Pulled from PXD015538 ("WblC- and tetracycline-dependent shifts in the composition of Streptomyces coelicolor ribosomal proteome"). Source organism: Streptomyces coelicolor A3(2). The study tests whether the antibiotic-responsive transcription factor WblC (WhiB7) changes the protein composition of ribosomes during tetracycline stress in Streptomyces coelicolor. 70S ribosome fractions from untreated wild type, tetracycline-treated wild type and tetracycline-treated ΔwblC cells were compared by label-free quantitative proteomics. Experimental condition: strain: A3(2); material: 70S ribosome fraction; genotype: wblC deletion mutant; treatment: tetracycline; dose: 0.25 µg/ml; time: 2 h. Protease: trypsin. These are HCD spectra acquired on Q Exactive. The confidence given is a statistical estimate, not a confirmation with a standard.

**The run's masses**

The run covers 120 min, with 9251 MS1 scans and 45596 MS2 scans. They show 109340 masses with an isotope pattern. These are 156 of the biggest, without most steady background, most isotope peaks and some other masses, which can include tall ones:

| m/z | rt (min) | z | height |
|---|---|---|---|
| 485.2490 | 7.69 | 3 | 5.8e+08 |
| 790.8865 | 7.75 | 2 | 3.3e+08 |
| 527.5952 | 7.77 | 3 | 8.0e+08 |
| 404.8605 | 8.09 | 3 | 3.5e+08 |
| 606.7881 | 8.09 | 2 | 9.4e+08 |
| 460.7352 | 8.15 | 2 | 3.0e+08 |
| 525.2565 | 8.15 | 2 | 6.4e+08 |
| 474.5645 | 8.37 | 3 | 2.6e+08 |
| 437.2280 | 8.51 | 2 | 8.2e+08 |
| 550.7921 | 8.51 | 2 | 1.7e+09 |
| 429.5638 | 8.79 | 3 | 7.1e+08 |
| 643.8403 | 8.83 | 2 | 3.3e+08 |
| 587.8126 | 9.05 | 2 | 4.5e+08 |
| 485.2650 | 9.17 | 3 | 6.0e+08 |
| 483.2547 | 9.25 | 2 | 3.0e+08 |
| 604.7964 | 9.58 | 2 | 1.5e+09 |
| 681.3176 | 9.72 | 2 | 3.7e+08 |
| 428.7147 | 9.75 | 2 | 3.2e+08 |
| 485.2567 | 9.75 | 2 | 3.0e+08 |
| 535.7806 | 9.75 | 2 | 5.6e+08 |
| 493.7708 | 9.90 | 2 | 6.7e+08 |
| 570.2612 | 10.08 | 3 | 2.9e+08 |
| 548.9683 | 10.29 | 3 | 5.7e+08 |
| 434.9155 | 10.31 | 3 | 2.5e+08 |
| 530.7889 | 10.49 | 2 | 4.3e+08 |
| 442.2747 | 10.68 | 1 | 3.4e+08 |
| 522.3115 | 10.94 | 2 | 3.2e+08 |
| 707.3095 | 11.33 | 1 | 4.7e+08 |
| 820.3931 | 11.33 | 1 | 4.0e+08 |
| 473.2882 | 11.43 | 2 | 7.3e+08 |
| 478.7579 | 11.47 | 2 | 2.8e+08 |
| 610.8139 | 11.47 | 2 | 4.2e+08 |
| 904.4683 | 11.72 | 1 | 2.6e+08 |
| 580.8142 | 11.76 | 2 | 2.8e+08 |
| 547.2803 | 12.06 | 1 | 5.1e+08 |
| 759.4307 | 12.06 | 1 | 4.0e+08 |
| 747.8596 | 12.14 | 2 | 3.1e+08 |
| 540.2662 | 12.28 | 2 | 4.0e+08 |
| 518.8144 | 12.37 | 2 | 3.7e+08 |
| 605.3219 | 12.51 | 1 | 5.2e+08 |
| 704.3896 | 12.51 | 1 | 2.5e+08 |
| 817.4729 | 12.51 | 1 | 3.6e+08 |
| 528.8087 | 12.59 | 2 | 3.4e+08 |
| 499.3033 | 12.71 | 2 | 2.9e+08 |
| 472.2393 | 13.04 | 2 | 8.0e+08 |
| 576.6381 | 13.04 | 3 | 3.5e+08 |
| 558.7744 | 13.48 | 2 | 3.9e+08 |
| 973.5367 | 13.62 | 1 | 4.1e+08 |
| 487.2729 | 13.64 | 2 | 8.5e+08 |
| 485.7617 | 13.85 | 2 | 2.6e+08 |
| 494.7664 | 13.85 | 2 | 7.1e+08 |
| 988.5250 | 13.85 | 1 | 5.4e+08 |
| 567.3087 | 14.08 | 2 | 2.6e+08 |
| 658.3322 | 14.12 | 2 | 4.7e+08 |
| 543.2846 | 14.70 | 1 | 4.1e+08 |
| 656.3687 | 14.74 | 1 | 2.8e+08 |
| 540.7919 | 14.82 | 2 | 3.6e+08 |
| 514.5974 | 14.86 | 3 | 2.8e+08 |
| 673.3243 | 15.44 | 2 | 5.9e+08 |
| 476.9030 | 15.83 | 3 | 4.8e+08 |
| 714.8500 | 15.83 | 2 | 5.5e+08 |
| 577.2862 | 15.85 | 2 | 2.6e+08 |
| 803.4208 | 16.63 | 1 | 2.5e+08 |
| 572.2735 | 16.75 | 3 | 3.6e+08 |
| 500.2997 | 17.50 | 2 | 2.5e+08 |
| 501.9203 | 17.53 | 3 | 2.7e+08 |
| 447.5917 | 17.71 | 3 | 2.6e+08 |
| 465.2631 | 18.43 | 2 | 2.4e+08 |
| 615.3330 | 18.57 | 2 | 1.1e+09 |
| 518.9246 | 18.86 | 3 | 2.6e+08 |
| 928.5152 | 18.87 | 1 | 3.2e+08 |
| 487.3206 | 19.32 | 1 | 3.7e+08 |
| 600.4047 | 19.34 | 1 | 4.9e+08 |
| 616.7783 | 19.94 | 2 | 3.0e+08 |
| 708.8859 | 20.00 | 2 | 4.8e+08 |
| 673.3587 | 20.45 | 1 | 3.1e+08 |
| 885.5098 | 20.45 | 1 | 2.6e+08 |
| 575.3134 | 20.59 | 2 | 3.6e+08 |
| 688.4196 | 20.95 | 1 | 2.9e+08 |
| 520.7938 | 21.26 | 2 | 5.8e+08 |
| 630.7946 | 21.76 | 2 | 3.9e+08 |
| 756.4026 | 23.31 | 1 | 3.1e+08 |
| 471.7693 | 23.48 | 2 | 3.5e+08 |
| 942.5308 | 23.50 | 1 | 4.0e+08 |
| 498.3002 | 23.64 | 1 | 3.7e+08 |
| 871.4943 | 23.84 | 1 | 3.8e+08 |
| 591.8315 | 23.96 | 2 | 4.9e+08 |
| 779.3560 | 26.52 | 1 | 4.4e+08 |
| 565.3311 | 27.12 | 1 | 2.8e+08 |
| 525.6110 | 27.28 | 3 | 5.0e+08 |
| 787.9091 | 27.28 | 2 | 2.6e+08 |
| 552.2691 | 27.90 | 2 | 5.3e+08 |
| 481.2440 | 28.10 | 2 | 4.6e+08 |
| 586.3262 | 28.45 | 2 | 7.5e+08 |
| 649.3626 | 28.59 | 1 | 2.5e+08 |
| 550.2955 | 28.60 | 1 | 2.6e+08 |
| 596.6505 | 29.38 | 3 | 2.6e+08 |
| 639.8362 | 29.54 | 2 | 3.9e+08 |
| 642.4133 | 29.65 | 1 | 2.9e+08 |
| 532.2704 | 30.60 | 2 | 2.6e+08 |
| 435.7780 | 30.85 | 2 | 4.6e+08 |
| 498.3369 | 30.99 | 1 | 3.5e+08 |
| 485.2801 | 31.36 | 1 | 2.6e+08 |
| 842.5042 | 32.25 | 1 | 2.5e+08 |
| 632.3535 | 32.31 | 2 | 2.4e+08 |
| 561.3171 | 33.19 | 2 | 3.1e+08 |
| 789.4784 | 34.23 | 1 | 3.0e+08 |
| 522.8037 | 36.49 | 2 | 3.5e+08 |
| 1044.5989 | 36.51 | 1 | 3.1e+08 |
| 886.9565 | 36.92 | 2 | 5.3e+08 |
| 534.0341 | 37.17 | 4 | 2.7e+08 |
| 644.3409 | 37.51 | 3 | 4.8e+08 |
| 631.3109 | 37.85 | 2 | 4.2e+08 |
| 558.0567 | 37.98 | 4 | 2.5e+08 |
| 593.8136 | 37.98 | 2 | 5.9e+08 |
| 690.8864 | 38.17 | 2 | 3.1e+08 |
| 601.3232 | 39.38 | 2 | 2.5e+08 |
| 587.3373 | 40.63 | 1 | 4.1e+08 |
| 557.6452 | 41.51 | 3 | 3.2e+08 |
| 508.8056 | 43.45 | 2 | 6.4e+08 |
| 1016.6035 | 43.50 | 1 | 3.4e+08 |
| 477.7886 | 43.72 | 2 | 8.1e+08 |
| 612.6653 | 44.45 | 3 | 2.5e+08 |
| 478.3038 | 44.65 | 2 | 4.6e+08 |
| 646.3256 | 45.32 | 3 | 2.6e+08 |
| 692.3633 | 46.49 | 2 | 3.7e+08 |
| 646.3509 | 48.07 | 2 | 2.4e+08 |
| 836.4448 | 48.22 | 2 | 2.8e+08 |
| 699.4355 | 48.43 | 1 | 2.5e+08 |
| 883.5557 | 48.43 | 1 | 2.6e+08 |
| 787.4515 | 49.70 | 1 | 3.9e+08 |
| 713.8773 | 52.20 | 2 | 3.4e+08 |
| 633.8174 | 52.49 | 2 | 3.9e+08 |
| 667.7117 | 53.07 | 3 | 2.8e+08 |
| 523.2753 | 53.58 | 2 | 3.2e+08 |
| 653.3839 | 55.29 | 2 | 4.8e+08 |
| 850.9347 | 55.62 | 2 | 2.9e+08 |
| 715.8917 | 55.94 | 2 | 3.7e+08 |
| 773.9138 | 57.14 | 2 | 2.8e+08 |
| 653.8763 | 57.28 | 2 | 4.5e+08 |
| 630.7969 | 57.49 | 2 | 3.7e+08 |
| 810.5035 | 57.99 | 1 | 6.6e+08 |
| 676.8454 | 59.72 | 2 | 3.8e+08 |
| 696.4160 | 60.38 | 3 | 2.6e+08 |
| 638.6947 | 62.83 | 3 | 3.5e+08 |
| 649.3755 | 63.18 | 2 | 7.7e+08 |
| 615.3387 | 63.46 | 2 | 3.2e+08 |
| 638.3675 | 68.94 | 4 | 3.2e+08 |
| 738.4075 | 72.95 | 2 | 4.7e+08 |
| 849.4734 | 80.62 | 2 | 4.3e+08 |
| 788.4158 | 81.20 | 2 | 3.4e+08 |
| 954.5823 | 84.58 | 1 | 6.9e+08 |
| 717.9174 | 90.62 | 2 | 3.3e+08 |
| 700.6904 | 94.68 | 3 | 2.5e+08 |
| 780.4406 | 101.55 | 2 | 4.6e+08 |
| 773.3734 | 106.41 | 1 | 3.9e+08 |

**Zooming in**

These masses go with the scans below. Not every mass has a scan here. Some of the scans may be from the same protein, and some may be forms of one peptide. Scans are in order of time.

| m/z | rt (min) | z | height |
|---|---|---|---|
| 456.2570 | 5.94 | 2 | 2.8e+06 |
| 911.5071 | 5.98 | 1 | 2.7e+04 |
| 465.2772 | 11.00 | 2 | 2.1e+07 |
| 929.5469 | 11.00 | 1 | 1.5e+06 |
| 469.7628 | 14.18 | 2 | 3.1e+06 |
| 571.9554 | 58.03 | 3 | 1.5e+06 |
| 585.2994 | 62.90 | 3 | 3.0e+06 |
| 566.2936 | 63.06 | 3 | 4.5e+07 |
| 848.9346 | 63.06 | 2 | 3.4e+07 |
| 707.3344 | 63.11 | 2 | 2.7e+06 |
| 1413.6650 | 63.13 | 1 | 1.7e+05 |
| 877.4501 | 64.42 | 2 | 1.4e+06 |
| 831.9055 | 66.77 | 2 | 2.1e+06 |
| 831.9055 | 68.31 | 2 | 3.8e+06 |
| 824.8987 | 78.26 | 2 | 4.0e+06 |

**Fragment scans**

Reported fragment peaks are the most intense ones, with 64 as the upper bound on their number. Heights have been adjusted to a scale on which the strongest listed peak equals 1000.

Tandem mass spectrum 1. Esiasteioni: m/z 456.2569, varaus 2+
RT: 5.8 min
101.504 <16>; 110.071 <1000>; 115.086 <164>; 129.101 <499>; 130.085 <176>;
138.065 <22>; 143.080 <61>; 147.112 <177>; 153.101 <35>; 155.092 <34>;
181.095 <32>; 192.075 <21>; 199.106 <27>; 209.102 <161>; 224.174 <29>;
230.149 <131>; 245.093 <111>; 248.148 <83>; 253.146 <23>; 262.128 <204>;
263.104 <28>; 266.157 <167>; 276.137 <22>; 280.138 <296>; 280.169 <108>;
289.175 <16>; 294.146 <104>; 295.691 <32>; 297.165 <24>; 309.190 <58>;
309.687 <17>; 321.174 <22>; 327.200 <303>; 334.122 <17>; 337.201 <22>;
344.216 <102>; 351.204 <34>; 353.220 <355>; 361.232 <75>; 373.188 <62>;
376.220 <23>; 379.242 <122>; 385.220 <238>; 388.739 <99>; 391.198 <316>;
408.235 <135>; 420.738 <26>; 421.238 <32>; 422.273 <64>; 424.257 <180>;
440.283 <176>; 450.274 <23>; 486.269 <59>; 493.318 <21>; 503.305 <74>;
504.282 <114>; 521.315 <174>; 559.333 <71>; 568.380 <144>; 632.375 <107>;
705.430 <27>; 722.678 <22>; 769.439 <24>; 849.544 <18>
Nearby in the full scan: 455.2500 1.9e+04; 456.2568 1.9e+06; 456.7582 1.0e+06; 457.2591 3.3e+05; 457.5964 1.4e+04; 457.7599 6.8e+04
Candidate: AAHKLPM(+15.99)K - 99%
Ions assigned: 147.11 y1; 294.15 y2; 391.20 y3; 504.28 y4; 632.38 y5; 769.44 y6; 385.22 y6++; 420.74 y7++; 143.08 b2; 280.14 b3; 408.24 b4; 521.32 b5; 309.69 b6++; 129.10 y1-H2O; 130.09 y1-NH3; 230.15 y2-CH4SO; 276.14 y2-H2O; 327.20 y3-CH4SO; 373.19 y3-H2O; 440.28 y4-CH4SO; 486.27 y4-H2O; 568.38 y5-CH4SO; 705.43 y6-CH4SO; 353.22 y6-CH4SO++; 388.74 y7-CH4SO++; 262.13 b3-H2O; 503.31 b5-H2O; 115.09 a2; 493.32 a5; 424.26 precursor-CH4SO++; 209.10 internal AH; 245.09 internal PM(+15.99); 266.16 internal HK; 379.24 internal HKL; 110.07 H immonium

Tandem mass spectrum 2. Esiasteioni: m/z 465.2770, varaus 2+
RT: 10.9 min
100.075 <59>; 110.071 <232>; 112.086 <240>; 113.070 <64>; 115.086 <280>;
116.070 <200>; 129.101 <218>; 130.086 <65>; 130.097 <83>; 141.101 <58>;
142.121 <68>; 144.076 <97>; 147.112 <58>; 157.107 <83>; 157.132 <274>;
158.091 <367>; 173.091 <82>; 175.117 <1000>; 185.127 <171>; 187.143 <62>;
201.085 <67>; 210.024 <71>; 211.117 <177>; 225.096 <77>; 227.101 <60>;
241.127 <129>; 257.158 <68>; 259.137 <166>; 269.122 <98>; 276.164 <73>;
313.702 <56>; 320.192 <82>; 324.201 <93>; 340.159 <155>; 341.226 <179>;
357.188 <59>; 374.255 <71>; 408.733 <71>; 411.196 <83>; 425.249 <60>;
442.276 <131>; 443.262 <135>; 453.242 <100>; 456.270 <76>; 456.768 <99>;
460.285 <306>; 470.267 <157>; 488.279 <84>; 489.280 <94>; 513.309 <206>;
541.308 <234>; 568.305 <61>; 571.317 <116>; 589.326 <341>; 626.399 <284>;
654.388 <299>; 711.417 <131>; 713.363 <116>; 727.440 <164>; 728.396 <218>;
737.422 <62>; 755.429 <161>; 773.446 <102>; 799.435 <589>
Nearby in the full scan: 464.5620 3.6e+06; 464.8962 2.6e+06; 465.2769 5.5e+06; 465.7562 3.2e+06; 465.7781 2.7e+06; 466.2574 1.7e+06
Candidate: IAREALTR - 95%
Ions assigned: 175.12 y1; 276.16 y2; 460.29 y4; 589.33 y5; 408.73 y7++; 185.13 b2; 341.23 b3; 470.27 b4; 541.31 b5; 654.39 b6; 755.43 b7; 157.11 y1-H2O; 158.09 y1-NH3; 259.14 y2-NH3; 442.28 y4-H2O; 443.26 y4-NH3; 571.32 y5-H2O; 728.40 y6-NH3; 799.44 y7-NH3; 324.20 b3-NH3; 453.24 b4-NH3; 737.42 b7-H2O; 157.13 a2; 513.31 a5; 727.44 a7; 456.27 precursor-H2O++; 456.77 precursor-NH3++; 173.09 internal EA-CO; 201.09 internal EA; 357.19 internal ARE; 112.09 R-NH3 immonium

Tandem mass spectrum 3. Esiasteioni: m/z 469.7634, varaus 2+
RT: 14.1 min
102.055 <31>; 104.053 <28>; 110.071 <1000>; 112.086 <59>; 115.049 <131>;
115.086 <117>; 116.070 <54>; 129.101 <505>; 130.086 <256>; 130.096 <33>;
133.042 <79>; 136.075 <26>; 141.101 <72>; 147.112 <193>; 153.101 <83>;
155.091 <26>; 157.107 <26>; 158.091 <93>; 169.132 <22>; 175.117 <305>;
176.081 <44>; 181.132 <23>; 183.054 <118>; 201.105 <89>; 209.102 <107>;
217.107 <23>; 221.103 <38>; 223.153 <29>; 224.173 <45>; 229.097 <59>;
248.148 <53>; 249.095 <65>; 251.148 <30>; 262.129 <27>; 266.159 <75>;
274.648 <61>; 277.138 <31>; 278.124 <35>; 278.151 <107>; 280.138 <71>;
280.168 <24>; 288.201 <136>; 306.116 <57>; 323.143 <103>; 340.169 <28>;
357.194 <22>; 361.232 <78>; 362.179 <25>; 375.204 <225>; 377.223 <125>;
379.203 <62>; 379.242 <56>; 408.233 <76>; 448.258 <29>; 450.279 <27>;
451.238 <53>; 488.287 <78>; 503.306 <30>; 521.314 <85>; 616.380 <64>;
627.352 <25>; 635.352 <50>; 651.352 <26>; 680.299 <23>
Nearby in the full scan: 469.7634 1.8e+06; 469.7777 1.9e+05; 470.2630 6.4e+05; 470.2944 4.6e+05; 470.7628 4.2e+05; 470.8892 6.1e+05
Candidate: (+43.01)-AAHKLPMK - 85%
Ions assigned: 147.11 y1; 278.15 y2; 375.20 y3; 488.29 y4; 616.38 y5; 377.22 y6++; 115.05 b1; 323.14 b3; 451.24 b4; 129.10 y1-H2O; 130.09 y1-NH3; 357.19 y3-H2O; 158.09 a2; 201.11 internal PM-CO; 209.10 internal AH; 229.10 internal PM; 266.16 internal HK; 379.24 internal HKL; 450.28 internal AHKL; 104.05 M immonium; 110.07 H immonium

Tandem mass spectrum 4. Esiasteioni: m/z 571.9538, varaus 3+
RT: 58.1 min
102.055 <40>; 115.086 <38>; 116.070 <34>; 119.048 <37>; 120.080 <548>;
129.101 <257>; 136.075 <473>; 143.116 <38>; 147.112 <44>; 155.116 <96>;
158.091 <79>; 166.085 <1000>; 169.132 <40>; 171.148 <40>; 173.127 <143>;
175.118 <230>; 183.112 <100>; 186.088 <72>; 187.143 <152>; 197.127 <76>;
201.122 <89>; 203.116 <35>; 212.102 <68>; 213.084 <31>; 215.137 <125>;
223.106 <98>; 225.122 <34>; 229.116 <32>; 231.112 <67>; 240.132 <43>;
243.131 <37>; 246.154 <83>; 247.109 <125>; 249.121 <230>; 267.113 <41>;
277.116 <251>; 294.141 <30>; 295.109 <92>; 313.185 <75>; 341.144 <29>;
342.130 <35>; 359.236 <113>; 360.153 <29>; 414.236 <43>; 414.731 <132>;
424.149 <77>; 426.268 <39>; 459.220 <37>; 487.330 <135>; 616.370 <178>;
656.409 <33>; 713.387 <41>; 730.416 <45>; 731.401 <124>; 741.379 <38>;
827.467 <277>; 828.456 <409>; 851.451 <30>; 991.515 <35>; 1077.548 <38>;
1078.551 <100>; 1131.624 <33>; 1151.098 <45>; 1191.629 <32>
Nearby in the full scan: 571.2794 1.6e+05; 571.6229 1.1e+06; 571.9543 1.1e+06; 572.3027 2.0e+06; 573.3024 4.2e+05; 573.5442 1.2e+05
Candidate: VM(+15.99)FELSYPN(+0.98)EKIAR - 95%
Ions assigned: 175.12 y1; 246.15 y2; 359.24 y3; 487.33 y4; 616.37 y5; 731.40 y6; 828.46 y7; 414.73 y7++; 991.52 y8; 1078.55 y9; 1191.63 y10; 247.11 b2; 158.09 y1-NH3; 713.39 y6-H2O; 183.11 b2-CH4SO; 459.22 b4-CH4SO; 342.13 internal PN(+0.98)E; 424.15 internal M(+15.99)FE; 102.06 E immonium; 120.08 F immonium; 136.08 Y immonium

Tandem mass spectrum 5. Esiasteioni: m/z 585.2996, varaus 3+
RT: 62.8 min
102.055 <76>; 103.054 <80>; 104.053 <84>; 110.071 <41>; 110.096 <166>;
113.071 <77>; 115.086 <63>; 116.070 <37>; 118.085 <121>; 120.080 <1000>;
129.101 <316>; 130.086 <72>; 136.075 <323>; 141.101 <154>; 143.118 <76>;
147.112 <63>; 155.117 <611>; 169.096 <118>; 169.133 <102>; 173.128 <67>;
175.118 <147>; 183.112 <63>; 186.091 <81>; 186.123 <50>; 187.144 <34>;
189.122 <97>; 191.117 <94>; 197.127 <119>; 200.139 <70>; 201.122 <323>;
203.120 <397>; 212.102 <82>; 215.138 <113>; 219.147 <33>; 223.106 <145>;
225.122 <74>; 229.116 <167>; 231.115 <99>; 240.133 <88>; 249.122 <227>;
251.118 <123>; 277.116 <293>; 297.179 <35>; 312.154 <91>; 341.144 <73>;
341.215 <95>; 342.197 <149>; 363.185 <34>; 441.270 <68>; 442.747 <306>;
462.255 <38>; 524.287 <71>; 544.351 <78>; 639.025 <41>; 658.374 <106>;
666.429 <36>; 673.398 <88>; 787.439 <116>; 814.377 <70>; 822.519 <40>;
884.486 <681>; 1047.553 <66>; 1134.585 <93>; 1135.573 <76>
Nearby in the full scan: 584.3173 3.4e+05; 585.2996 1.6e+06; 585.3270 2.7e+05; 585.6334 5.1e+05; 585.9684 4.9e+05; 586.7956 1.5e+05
Candidate: VMFELSYPNEK(+57.02)IAR - 70%
Ions assigned: 175.12 y1; 544.35 y4; 673.40 y5; 787.44 y6; 884.49 y7; 442.75 y7++; 1047.55 y8; 524.29 y8++; 1134.59 y9; 231.12 b2; 203.12 a2; 341.14 internal PNE; 102.06 E immonium; 104.05 M immonium; 120.08 F immonium; 136.08 Y immonium

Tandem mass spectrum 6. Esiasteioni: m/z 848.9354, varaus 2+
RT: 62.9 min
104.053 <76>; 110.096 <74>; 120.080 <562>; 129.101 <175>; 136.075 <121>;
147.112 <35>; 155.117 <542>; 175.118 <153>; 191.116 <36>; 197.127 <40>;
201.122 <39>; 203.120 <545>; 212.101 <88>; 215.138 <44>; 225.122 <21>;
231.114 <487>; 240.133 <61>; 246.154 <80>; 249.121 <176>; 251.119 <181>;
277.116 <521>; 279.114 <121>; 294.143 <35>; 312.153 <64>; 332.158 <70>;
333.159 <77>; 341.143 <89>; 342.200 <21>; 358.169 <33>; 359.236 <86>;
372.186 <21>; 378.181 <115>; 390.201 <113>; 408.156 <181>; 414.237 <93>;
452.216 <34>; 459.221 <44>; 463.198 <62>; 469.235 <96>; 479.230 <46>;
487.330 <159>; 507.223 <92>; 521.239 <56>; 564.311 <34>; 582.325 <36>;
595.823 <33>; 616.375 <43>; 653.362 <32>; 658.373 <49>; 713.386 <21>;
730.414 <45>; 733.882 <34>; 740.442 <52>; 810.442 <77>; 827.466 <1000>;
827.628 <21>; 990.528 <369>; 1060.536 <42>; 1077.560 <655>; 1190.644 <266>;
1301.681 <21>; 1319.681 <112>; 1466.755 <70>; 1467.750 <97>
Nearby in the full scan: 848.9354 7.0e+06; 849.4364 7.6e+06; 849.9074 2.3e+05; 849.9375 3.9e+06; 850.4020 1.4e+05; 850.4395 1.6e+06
Compared with scan 4, the neutral mass is about 16.98 Da lighter. Recurring here: that scan's y1, y2, y3, y4 and y5.
Candidate: VMFELSYPNEKIAR - 99%
Ions assigned: 175.12 y1; 246.15 y2; 359.24 y3; 487.33 y4; 616.38 y5; 730.41 y6; 827.47 y7; 414.24 y7++; 990.53 y8; 1077.56 y9; 1190.64 y10; 595.82 y10++; 1319.68 y11; 1466.76 y12; 733.88 y12++; 231.11 b2; 378.18 b3; 507.22 b4; 713.39 y6-NH3; 810.44 y7-NH3; 1060.54 y9-NH3; 1301.68 y11-H2O; 203.12 a2; 479.23 a4; 201.12 internal LS; 212.10 internal PN; 249.12 internal FE-CO; 251.12 internal MF-CO; 277.12 internal FE; 279.11 internal MF; 341.14 internal PNE; 372.19 internal NEK; 390.20 internal FEL; 408.16 internal MFE; 469.24 internal PNEK; 521.24 internal MFEL; 104.05 M immonium; 120.08 F immonium; 136.08 Y immonium; 1467.75 y12 isotope

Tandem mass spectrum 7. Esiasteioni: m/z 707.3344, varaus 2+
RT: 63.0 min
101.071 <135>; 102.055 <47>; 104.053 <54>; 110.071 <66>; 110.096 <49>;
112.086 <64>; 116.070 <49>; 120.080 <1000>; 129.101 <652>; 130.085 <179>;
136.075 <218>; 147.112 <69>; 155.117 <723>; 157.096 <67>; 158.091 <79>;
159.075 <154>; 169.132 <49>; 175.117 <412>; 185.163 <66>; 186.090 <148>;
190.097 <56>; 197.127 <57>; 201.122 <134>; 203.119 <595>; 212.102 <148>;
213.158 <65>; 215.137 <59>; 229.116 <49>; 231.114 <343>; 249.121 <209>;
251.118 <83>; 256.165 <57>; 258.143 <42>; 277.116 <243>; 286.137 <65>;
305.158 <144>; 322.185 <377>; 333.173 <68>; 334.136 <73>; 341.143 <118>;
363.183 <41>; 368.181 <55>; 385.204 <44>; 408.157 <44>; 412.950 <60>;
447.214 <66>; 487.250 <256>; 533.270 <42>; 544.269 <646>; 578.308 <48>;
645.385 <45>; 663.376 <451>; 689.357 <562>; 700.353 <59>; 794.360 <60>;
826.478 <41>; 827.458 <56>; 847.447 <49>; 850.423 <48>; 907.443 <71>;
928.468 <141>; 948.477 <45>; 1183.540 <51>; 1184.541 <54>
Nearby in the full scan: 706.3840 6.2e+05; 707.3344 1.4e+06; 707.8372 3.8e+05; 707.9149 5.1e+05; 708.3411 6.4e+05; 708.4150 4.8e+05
Relative to scan 6, this peptide measures about 283.20 Da lighter. The peaks in common include scan 6's b2. Shifted by that mass: scan 6's y5 to 333.17 (y2 here), y6 to 447.21 (y3 here), y7 to 544.27 (y4 here), y9 to 794.36 (y6 here), y10 to 907.44 (y7 here).
Candidate: VMFELSYPNE(+57.02)K - 90%
Ions assigned: 147.11 y1; 333.17 y2; 447.21 y3; 544.27 y4; 794.36 y6; 907.44 y7; 1183.54 y9; 231.11 b2; 129.10 y1-H2O; 130.09 y1-NH3; 203.12 a2; 408.16 internal MFE; 102.06 E immonium; 104.05 M immonium; 120.08 F immonium; 136.08 Y immonium; 1184.54 y9 isotope

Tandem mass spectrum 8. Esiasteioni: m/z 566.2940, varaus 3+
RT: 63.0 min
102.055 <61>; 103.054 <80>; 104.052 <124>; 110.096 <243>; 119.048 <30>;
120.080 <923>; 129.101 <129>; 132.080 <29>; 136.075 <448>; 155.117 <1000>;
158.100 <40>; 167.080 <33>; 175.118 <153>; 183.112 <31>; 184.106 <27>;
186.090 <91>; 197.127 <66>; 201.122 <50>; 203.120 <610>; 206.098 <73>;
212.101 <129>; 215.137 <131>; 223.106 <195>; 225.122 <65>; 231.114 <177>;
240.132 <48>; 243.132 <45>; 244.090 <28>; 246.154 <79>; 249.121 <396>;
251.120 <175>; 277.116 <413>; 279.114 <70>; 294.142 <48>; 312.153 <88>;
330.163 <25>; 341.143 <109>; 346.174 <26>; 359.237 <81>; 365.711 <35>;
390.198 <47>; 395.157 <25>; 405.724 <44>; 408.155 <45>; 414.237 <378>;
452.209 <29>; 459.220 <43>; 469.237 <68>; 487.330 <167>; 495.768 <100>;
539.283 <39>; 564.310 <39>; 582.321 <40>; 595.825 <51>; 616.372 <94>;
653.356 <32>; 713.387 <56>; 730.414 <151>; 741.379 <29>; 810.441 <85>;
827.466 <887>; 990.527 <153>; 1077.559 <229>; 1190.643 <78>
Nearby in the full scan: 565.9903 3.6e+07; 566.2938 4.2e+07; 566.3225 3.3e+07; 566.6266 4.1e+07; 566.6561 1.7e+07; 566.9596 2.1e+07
The same neutral mass as scan 6, in a different charge state and at about the same time. Shared peaks include that scan's y5, y6, y7, y7++, y8, y9, y10 and y10++.
Candidate: VMFELSYPNEKIAR - 99%
Ions assigned: 175.12 y1; 246.15 y2; 359.24 y3; 487.33 y4; 616.37 y5; 730.41 y6; 365.71 y6++; 827.47 y7; 414.24 y7++; 990.53 y8; 495.77 y8++; 1077.56 y9; 539.28 y9++; 1190.64 y10; 595.83 y10++; 231.11 b2; 713.39 y6-NH3; 810.44 y7-NH3; 405.72 y7-NH3++; 203.12 a2; 183.11 internal LS-H2O; 184.11 internal PN-CO; 201.12 internal LS; 212.10 internal PN; 215.14 internal EL-CO; 225.12 internal EL-H2O; 243.13 internal EL; 244.09 internal NE; 249.12 internal FE-CO; 251.12 internal MF-CO; 277.12 internal FE; 279.11 internal MF; 312.15 internal ELS-H2O; 330.16 internal ELS; 341.14 internal PNE; 390.20 internal FEL; 408.16 internal MFE; 469.24 internal PNEK; 582.32 internal PNEKI; 653.36 internal PNEKIA; 102.06 E immonium; 104.05 M immonium; 120.08 F immonium; 136.08 Y immonium

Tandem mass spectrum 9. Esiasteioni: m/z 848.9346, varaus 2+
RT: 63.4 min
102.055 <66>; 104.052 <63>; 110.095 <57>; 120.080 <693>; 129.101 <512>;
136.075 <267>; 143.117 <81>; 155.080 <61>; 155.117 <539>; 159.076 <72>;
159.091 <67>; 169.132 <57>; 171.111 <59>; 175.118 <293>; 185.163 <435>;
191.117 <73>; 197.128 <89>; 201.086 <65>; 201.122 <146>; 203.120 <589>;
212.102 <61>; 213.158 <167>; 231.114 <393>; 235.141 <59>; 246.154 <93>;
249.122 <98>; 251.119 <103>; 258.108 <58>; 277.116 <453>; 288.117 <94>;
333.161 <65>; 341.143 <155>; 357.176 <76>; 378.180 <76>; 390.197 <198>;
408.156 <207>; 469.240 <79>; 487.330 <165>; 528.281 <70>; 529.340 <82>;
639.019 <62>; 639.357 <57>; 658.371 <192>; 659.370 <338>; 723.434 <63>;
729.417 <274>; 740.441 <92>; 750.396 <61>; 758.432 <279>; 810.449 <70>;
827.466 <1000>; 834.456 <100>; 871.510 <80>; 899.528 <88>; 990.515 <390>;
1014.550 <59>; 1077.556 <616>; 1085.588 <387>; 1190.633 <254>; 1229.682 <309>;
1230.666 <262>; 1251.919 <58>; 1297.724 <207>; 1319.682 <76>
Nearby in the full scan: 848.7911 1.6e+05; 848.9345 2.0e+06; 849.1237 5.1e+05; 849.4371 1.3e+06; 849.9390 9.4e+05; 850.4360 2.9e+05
Same precursor as scan 6. Shared peaks include scan 6's b3, y1, y2, y4, y7, y9, y10 and y11.
Candidate: VMFELSYPNEKIAR - 99%
Ions assigned: 175.12 y1; 246.15 y2; 487.33 y4; 827.47 y7; 1077.56 y9; 1190.63 y10; 1319.68 y11; 231.11 b2; 378.18 b3; 203.12 a2; 341.14 internal PNE; 390.20 internal FEL; 408.16 internal MFE; 102.06 E immonium; 104.05 M immonium; 120.08 F immonium; 136.08 Y immonium

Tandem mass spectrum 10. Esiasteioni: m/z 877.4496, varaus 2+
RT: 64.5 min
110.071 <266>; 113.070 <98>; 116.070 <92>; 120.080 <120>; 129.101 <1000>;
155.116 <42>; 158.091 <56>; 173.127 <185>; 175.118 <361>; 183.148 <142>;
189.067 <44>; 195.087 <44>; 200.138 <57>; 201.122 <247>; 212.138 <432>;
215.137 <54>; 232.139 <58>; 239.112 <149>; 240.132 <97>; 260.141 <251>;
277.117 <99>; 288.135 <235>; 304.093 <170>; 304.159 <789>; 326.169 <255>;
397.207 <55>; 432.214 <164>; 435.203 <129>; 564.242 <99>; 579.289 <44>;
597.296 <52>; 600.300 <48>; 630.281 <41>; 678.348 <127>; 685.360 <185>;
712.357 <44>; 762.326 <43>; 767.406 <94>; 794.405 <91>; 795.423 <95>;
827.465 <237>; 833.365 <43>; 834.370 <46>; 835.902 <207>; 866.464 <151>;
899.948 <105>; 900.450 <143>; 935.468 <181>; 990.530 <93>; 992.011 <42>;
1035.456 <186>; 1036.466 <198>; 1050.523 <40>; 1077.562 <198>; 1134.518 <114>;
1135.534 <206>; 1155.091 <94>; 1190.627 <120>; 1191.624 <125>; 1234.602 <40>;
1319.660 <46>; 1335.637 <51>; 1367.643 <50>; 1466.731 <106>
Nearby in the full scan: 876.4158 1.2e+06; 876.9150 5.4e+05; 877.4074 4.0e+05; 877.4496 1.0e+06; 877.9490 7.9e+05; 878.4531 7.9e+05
Candidate: (+57.02)-VMFELSYPNEKIAR - 45%; VM(+57.02)FELSYPNEKIAR - 25%
Ions assigned, assuming the first: 175.12 y1; 827.47 y7; 990.53 y8; 1077.56 y9; 288.14 b2; 435.20 b3; 564.24 b4; 158.09 y1-NH3; 129.10 a1; 260.14 a2; 120.08 F immonium

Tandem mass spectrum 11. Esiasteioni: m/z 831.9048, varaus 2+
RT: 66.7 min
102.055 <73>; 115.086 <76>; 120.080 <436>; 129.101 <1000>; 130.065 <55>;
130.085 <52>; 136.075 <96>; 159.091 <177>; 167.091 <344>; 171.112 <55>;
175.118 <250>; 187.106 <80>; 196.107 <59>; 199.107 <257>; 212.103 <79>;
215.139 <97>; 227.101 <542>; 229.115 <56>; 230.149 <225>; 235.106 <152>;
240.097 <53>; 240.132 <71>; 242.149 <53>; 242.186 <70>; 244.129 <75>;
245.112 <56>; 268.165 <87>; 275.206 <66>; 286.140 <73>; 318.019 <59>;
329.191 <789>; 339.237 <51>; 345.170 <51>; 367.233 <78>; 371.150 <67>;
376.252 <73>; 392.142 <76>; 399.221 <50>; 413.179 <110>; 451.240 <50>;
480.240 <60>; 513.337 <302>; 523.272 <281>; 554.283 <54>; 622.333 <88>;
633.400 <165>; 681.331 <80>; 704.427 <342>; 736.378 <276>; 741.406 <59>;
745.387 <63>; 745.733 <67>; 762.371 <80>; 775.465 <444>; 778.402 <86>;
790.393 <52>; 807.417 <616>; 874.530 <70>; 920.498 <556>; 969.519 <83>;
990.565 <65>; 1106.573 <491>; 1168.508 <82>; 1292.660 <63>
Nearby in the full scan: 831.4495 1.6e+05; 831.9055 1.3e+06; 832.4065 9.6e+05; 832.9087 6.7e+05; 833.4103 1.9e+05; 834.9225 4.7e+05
Candidate: GSPEWWIANVH(+57.02)PGR - 90%
Ions assigned: 175.12 y1; 329.19 y3; 523.27 y4; 622.33 y5; 736.38 y6; 807.42 y7; 920.50 y8; 1106.57 y9; 1292.66 y10; 371.15 b4; 790.39 y7-NH3; 413.18 internal PEW; 102.06 E immonium; 159.09 W immonium

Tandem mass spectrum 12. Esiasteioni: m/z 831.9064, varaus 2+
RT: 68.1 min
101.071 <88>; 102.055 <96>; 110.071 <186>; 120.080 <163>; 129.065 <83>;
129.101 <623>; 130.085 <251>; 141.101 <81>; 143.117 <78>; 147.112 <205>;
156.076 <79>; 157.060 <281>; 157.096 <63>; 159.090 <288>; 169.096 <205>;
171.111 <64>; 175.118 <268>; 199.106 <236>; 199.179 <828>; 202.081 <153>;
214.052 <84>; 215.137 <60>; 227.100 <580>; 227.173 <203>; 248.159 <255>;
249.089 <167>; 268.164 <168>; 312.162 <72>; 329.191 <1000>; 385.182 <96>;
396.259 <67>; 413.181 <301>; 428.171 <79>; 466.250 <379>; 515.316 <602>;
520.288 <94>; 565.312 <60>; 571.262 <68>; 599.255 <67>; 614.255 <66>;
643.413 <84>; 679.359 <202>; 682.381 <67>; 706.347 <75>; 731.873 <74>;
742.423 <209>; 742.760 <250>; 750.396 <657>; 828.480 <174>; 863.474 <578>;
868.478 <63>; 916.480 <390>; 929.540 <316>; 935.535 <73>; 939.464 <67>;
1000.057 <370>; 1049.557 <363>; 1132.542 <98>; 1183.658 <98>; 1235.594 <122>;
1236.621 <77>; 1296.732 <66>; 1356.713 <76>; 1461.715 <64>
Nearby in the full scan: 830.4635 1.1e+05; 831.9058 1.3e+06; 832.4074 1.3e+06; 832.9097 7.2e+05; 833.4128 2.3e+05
Candidate: (+57.02)-GSPEWWIANVHPGR - 65%
Ions assigned: 175.12 y1; 329.19 y3; 466.25 y4; 565.31 y5; 679.36 y6; 750.40 y7; 863.47 y8; 1049.56 y9; 1461.72 y12; 202.08 b2; 428.17 b4; 614.26 b5; 312.16 y3-NH3; 413.18 internal PEW; 599.26 internal PEWW; 102.06 E immonium; 110.07 H immonium; 159.09 W immonium

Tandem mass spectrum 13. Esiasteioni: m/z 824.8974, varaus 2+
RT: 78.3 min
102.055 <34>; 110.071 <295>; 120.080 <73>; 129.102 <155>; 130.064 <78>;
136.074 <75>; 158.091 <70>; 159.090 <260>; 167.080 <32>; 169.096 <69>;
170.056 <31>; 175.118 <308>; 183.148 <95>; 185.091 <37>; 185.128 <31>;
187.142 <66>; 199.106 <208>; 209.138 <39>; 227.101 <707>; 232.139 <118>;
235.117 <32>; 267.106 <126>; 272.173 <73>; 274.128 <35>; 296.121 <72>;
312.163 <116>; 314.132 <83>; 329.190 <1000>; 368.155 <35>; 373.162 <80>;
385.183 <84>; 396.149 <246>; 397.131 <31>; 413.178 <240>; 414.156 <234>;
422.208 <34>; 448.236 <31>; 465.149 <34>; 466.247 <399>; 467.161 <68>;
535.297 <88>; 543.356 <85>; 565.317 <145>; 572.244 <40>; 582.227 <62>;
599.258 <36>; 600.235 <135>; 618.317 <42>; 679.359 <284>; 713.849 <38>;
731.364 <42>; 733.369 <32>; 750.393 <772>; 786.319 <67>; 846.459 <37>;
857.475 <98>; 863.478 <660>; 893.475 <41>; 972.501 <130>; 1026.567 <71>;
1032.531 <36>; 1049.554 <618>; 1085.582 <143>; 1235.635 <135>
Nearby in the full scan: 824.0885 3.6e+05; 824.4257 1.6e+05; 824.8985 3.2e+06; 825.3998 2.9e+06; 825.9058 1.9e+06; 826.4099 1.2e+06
Candidate: (+43.01)-GSPEWWIANVHPGR - 85%
Ions assigned: 175.12 y1; 232.14 y2; 329.19 y3; 466.25 y4; 565.32 y5; 679.36 y6; 750.39 y7; 863.48 y8; 1049.55 y9; 1235.64 y10; 618.32 y10++; 731.36 y12++; 414.16 b4; 600.24 b5; 786.32 b6; 158.09 y1-NH3; 312.16 y3-NH3; 448.24 y4-H2O; 733.37 y7-NH3; 846.46 y8-NH3; 1032.53 y9-NH3; 170.06 b2-H2O; 267.11 b3-H2O; 396.15 b4-H2O; 582.23 b5-H2O; 572.24 a5; 167.08 internal SP-H2O; 185.09 internal SP; 185.13 internal IA; 199.11 internal PE-CO; 227.10 internal PE; 235.12 internal HP; 296.12 internal SPE-H2O; 314.13 internal SPE; 373.16 internal WW; 413.18 internal PEW; 422.21 internal ANVH; 599.26 internal PEWW; 102.06 E immonium; 110.07 H immonium; 159.09 W immonium

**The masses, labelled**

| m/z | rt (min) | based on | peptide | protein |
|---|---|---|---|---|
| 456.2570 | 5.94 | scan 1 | AAHKLPM(+15.99)K | rplP |
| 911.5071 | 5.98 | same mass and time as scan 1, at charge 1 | AAHKLPM(+15.99)K | rplP |
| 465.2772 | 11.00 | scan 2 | IAREALTR | rplP |
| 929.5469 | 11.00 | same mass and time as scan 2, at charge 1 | IAREALTR | rplP |
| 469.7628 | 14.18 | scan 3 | (+43.01)-AAHKLPMK | rplP |
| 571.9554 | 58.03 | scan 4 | VM(+15.99)FELSYPN(+0.98)EKIAR | rplP |
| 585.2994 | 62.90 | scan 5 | VMFELSYPNEK(+57.02)IAR (uncertain) | rplP, if the peptide is right |
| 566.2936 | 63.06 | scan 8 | VMFELSYPNEKIAR | rplP |
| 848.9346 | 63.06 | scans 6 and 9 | VMFELSYPNEKIAR | rplP |
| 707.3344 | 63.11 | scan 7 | VMFELSYPNE(+57.02)K | rplP |
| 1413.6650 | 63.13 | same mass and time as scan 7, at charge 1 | VMFELSYPNE(+57.02)K | rplP |
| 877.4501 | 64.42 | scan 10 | (+57.02)-VMFELSYPNEKIAR (only a guess) | rplP, if the peptide is right |
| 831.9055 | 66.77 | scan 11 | GSPEWWIANVH(+57.02)PGR | rplP |
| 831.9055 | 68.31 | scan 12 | (+57.02)-GSPEWWIANVHPGR (uncertain) | rplP, if the peptide is right |
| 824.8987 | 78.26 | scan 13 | (+43.01)-GSPEWWIANVHPGR | rplP |

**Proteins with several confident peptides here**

- Scans 1, 2, 3, 4, 6, 7, 8, 9, 11 and 13: 5 peptides of Large ribosomal subunit protein uL16 (rplP, Q9L0D3). These scans cover residues 88-128 of its 139 residues. Scans 5, 10 and 12 may belong here too.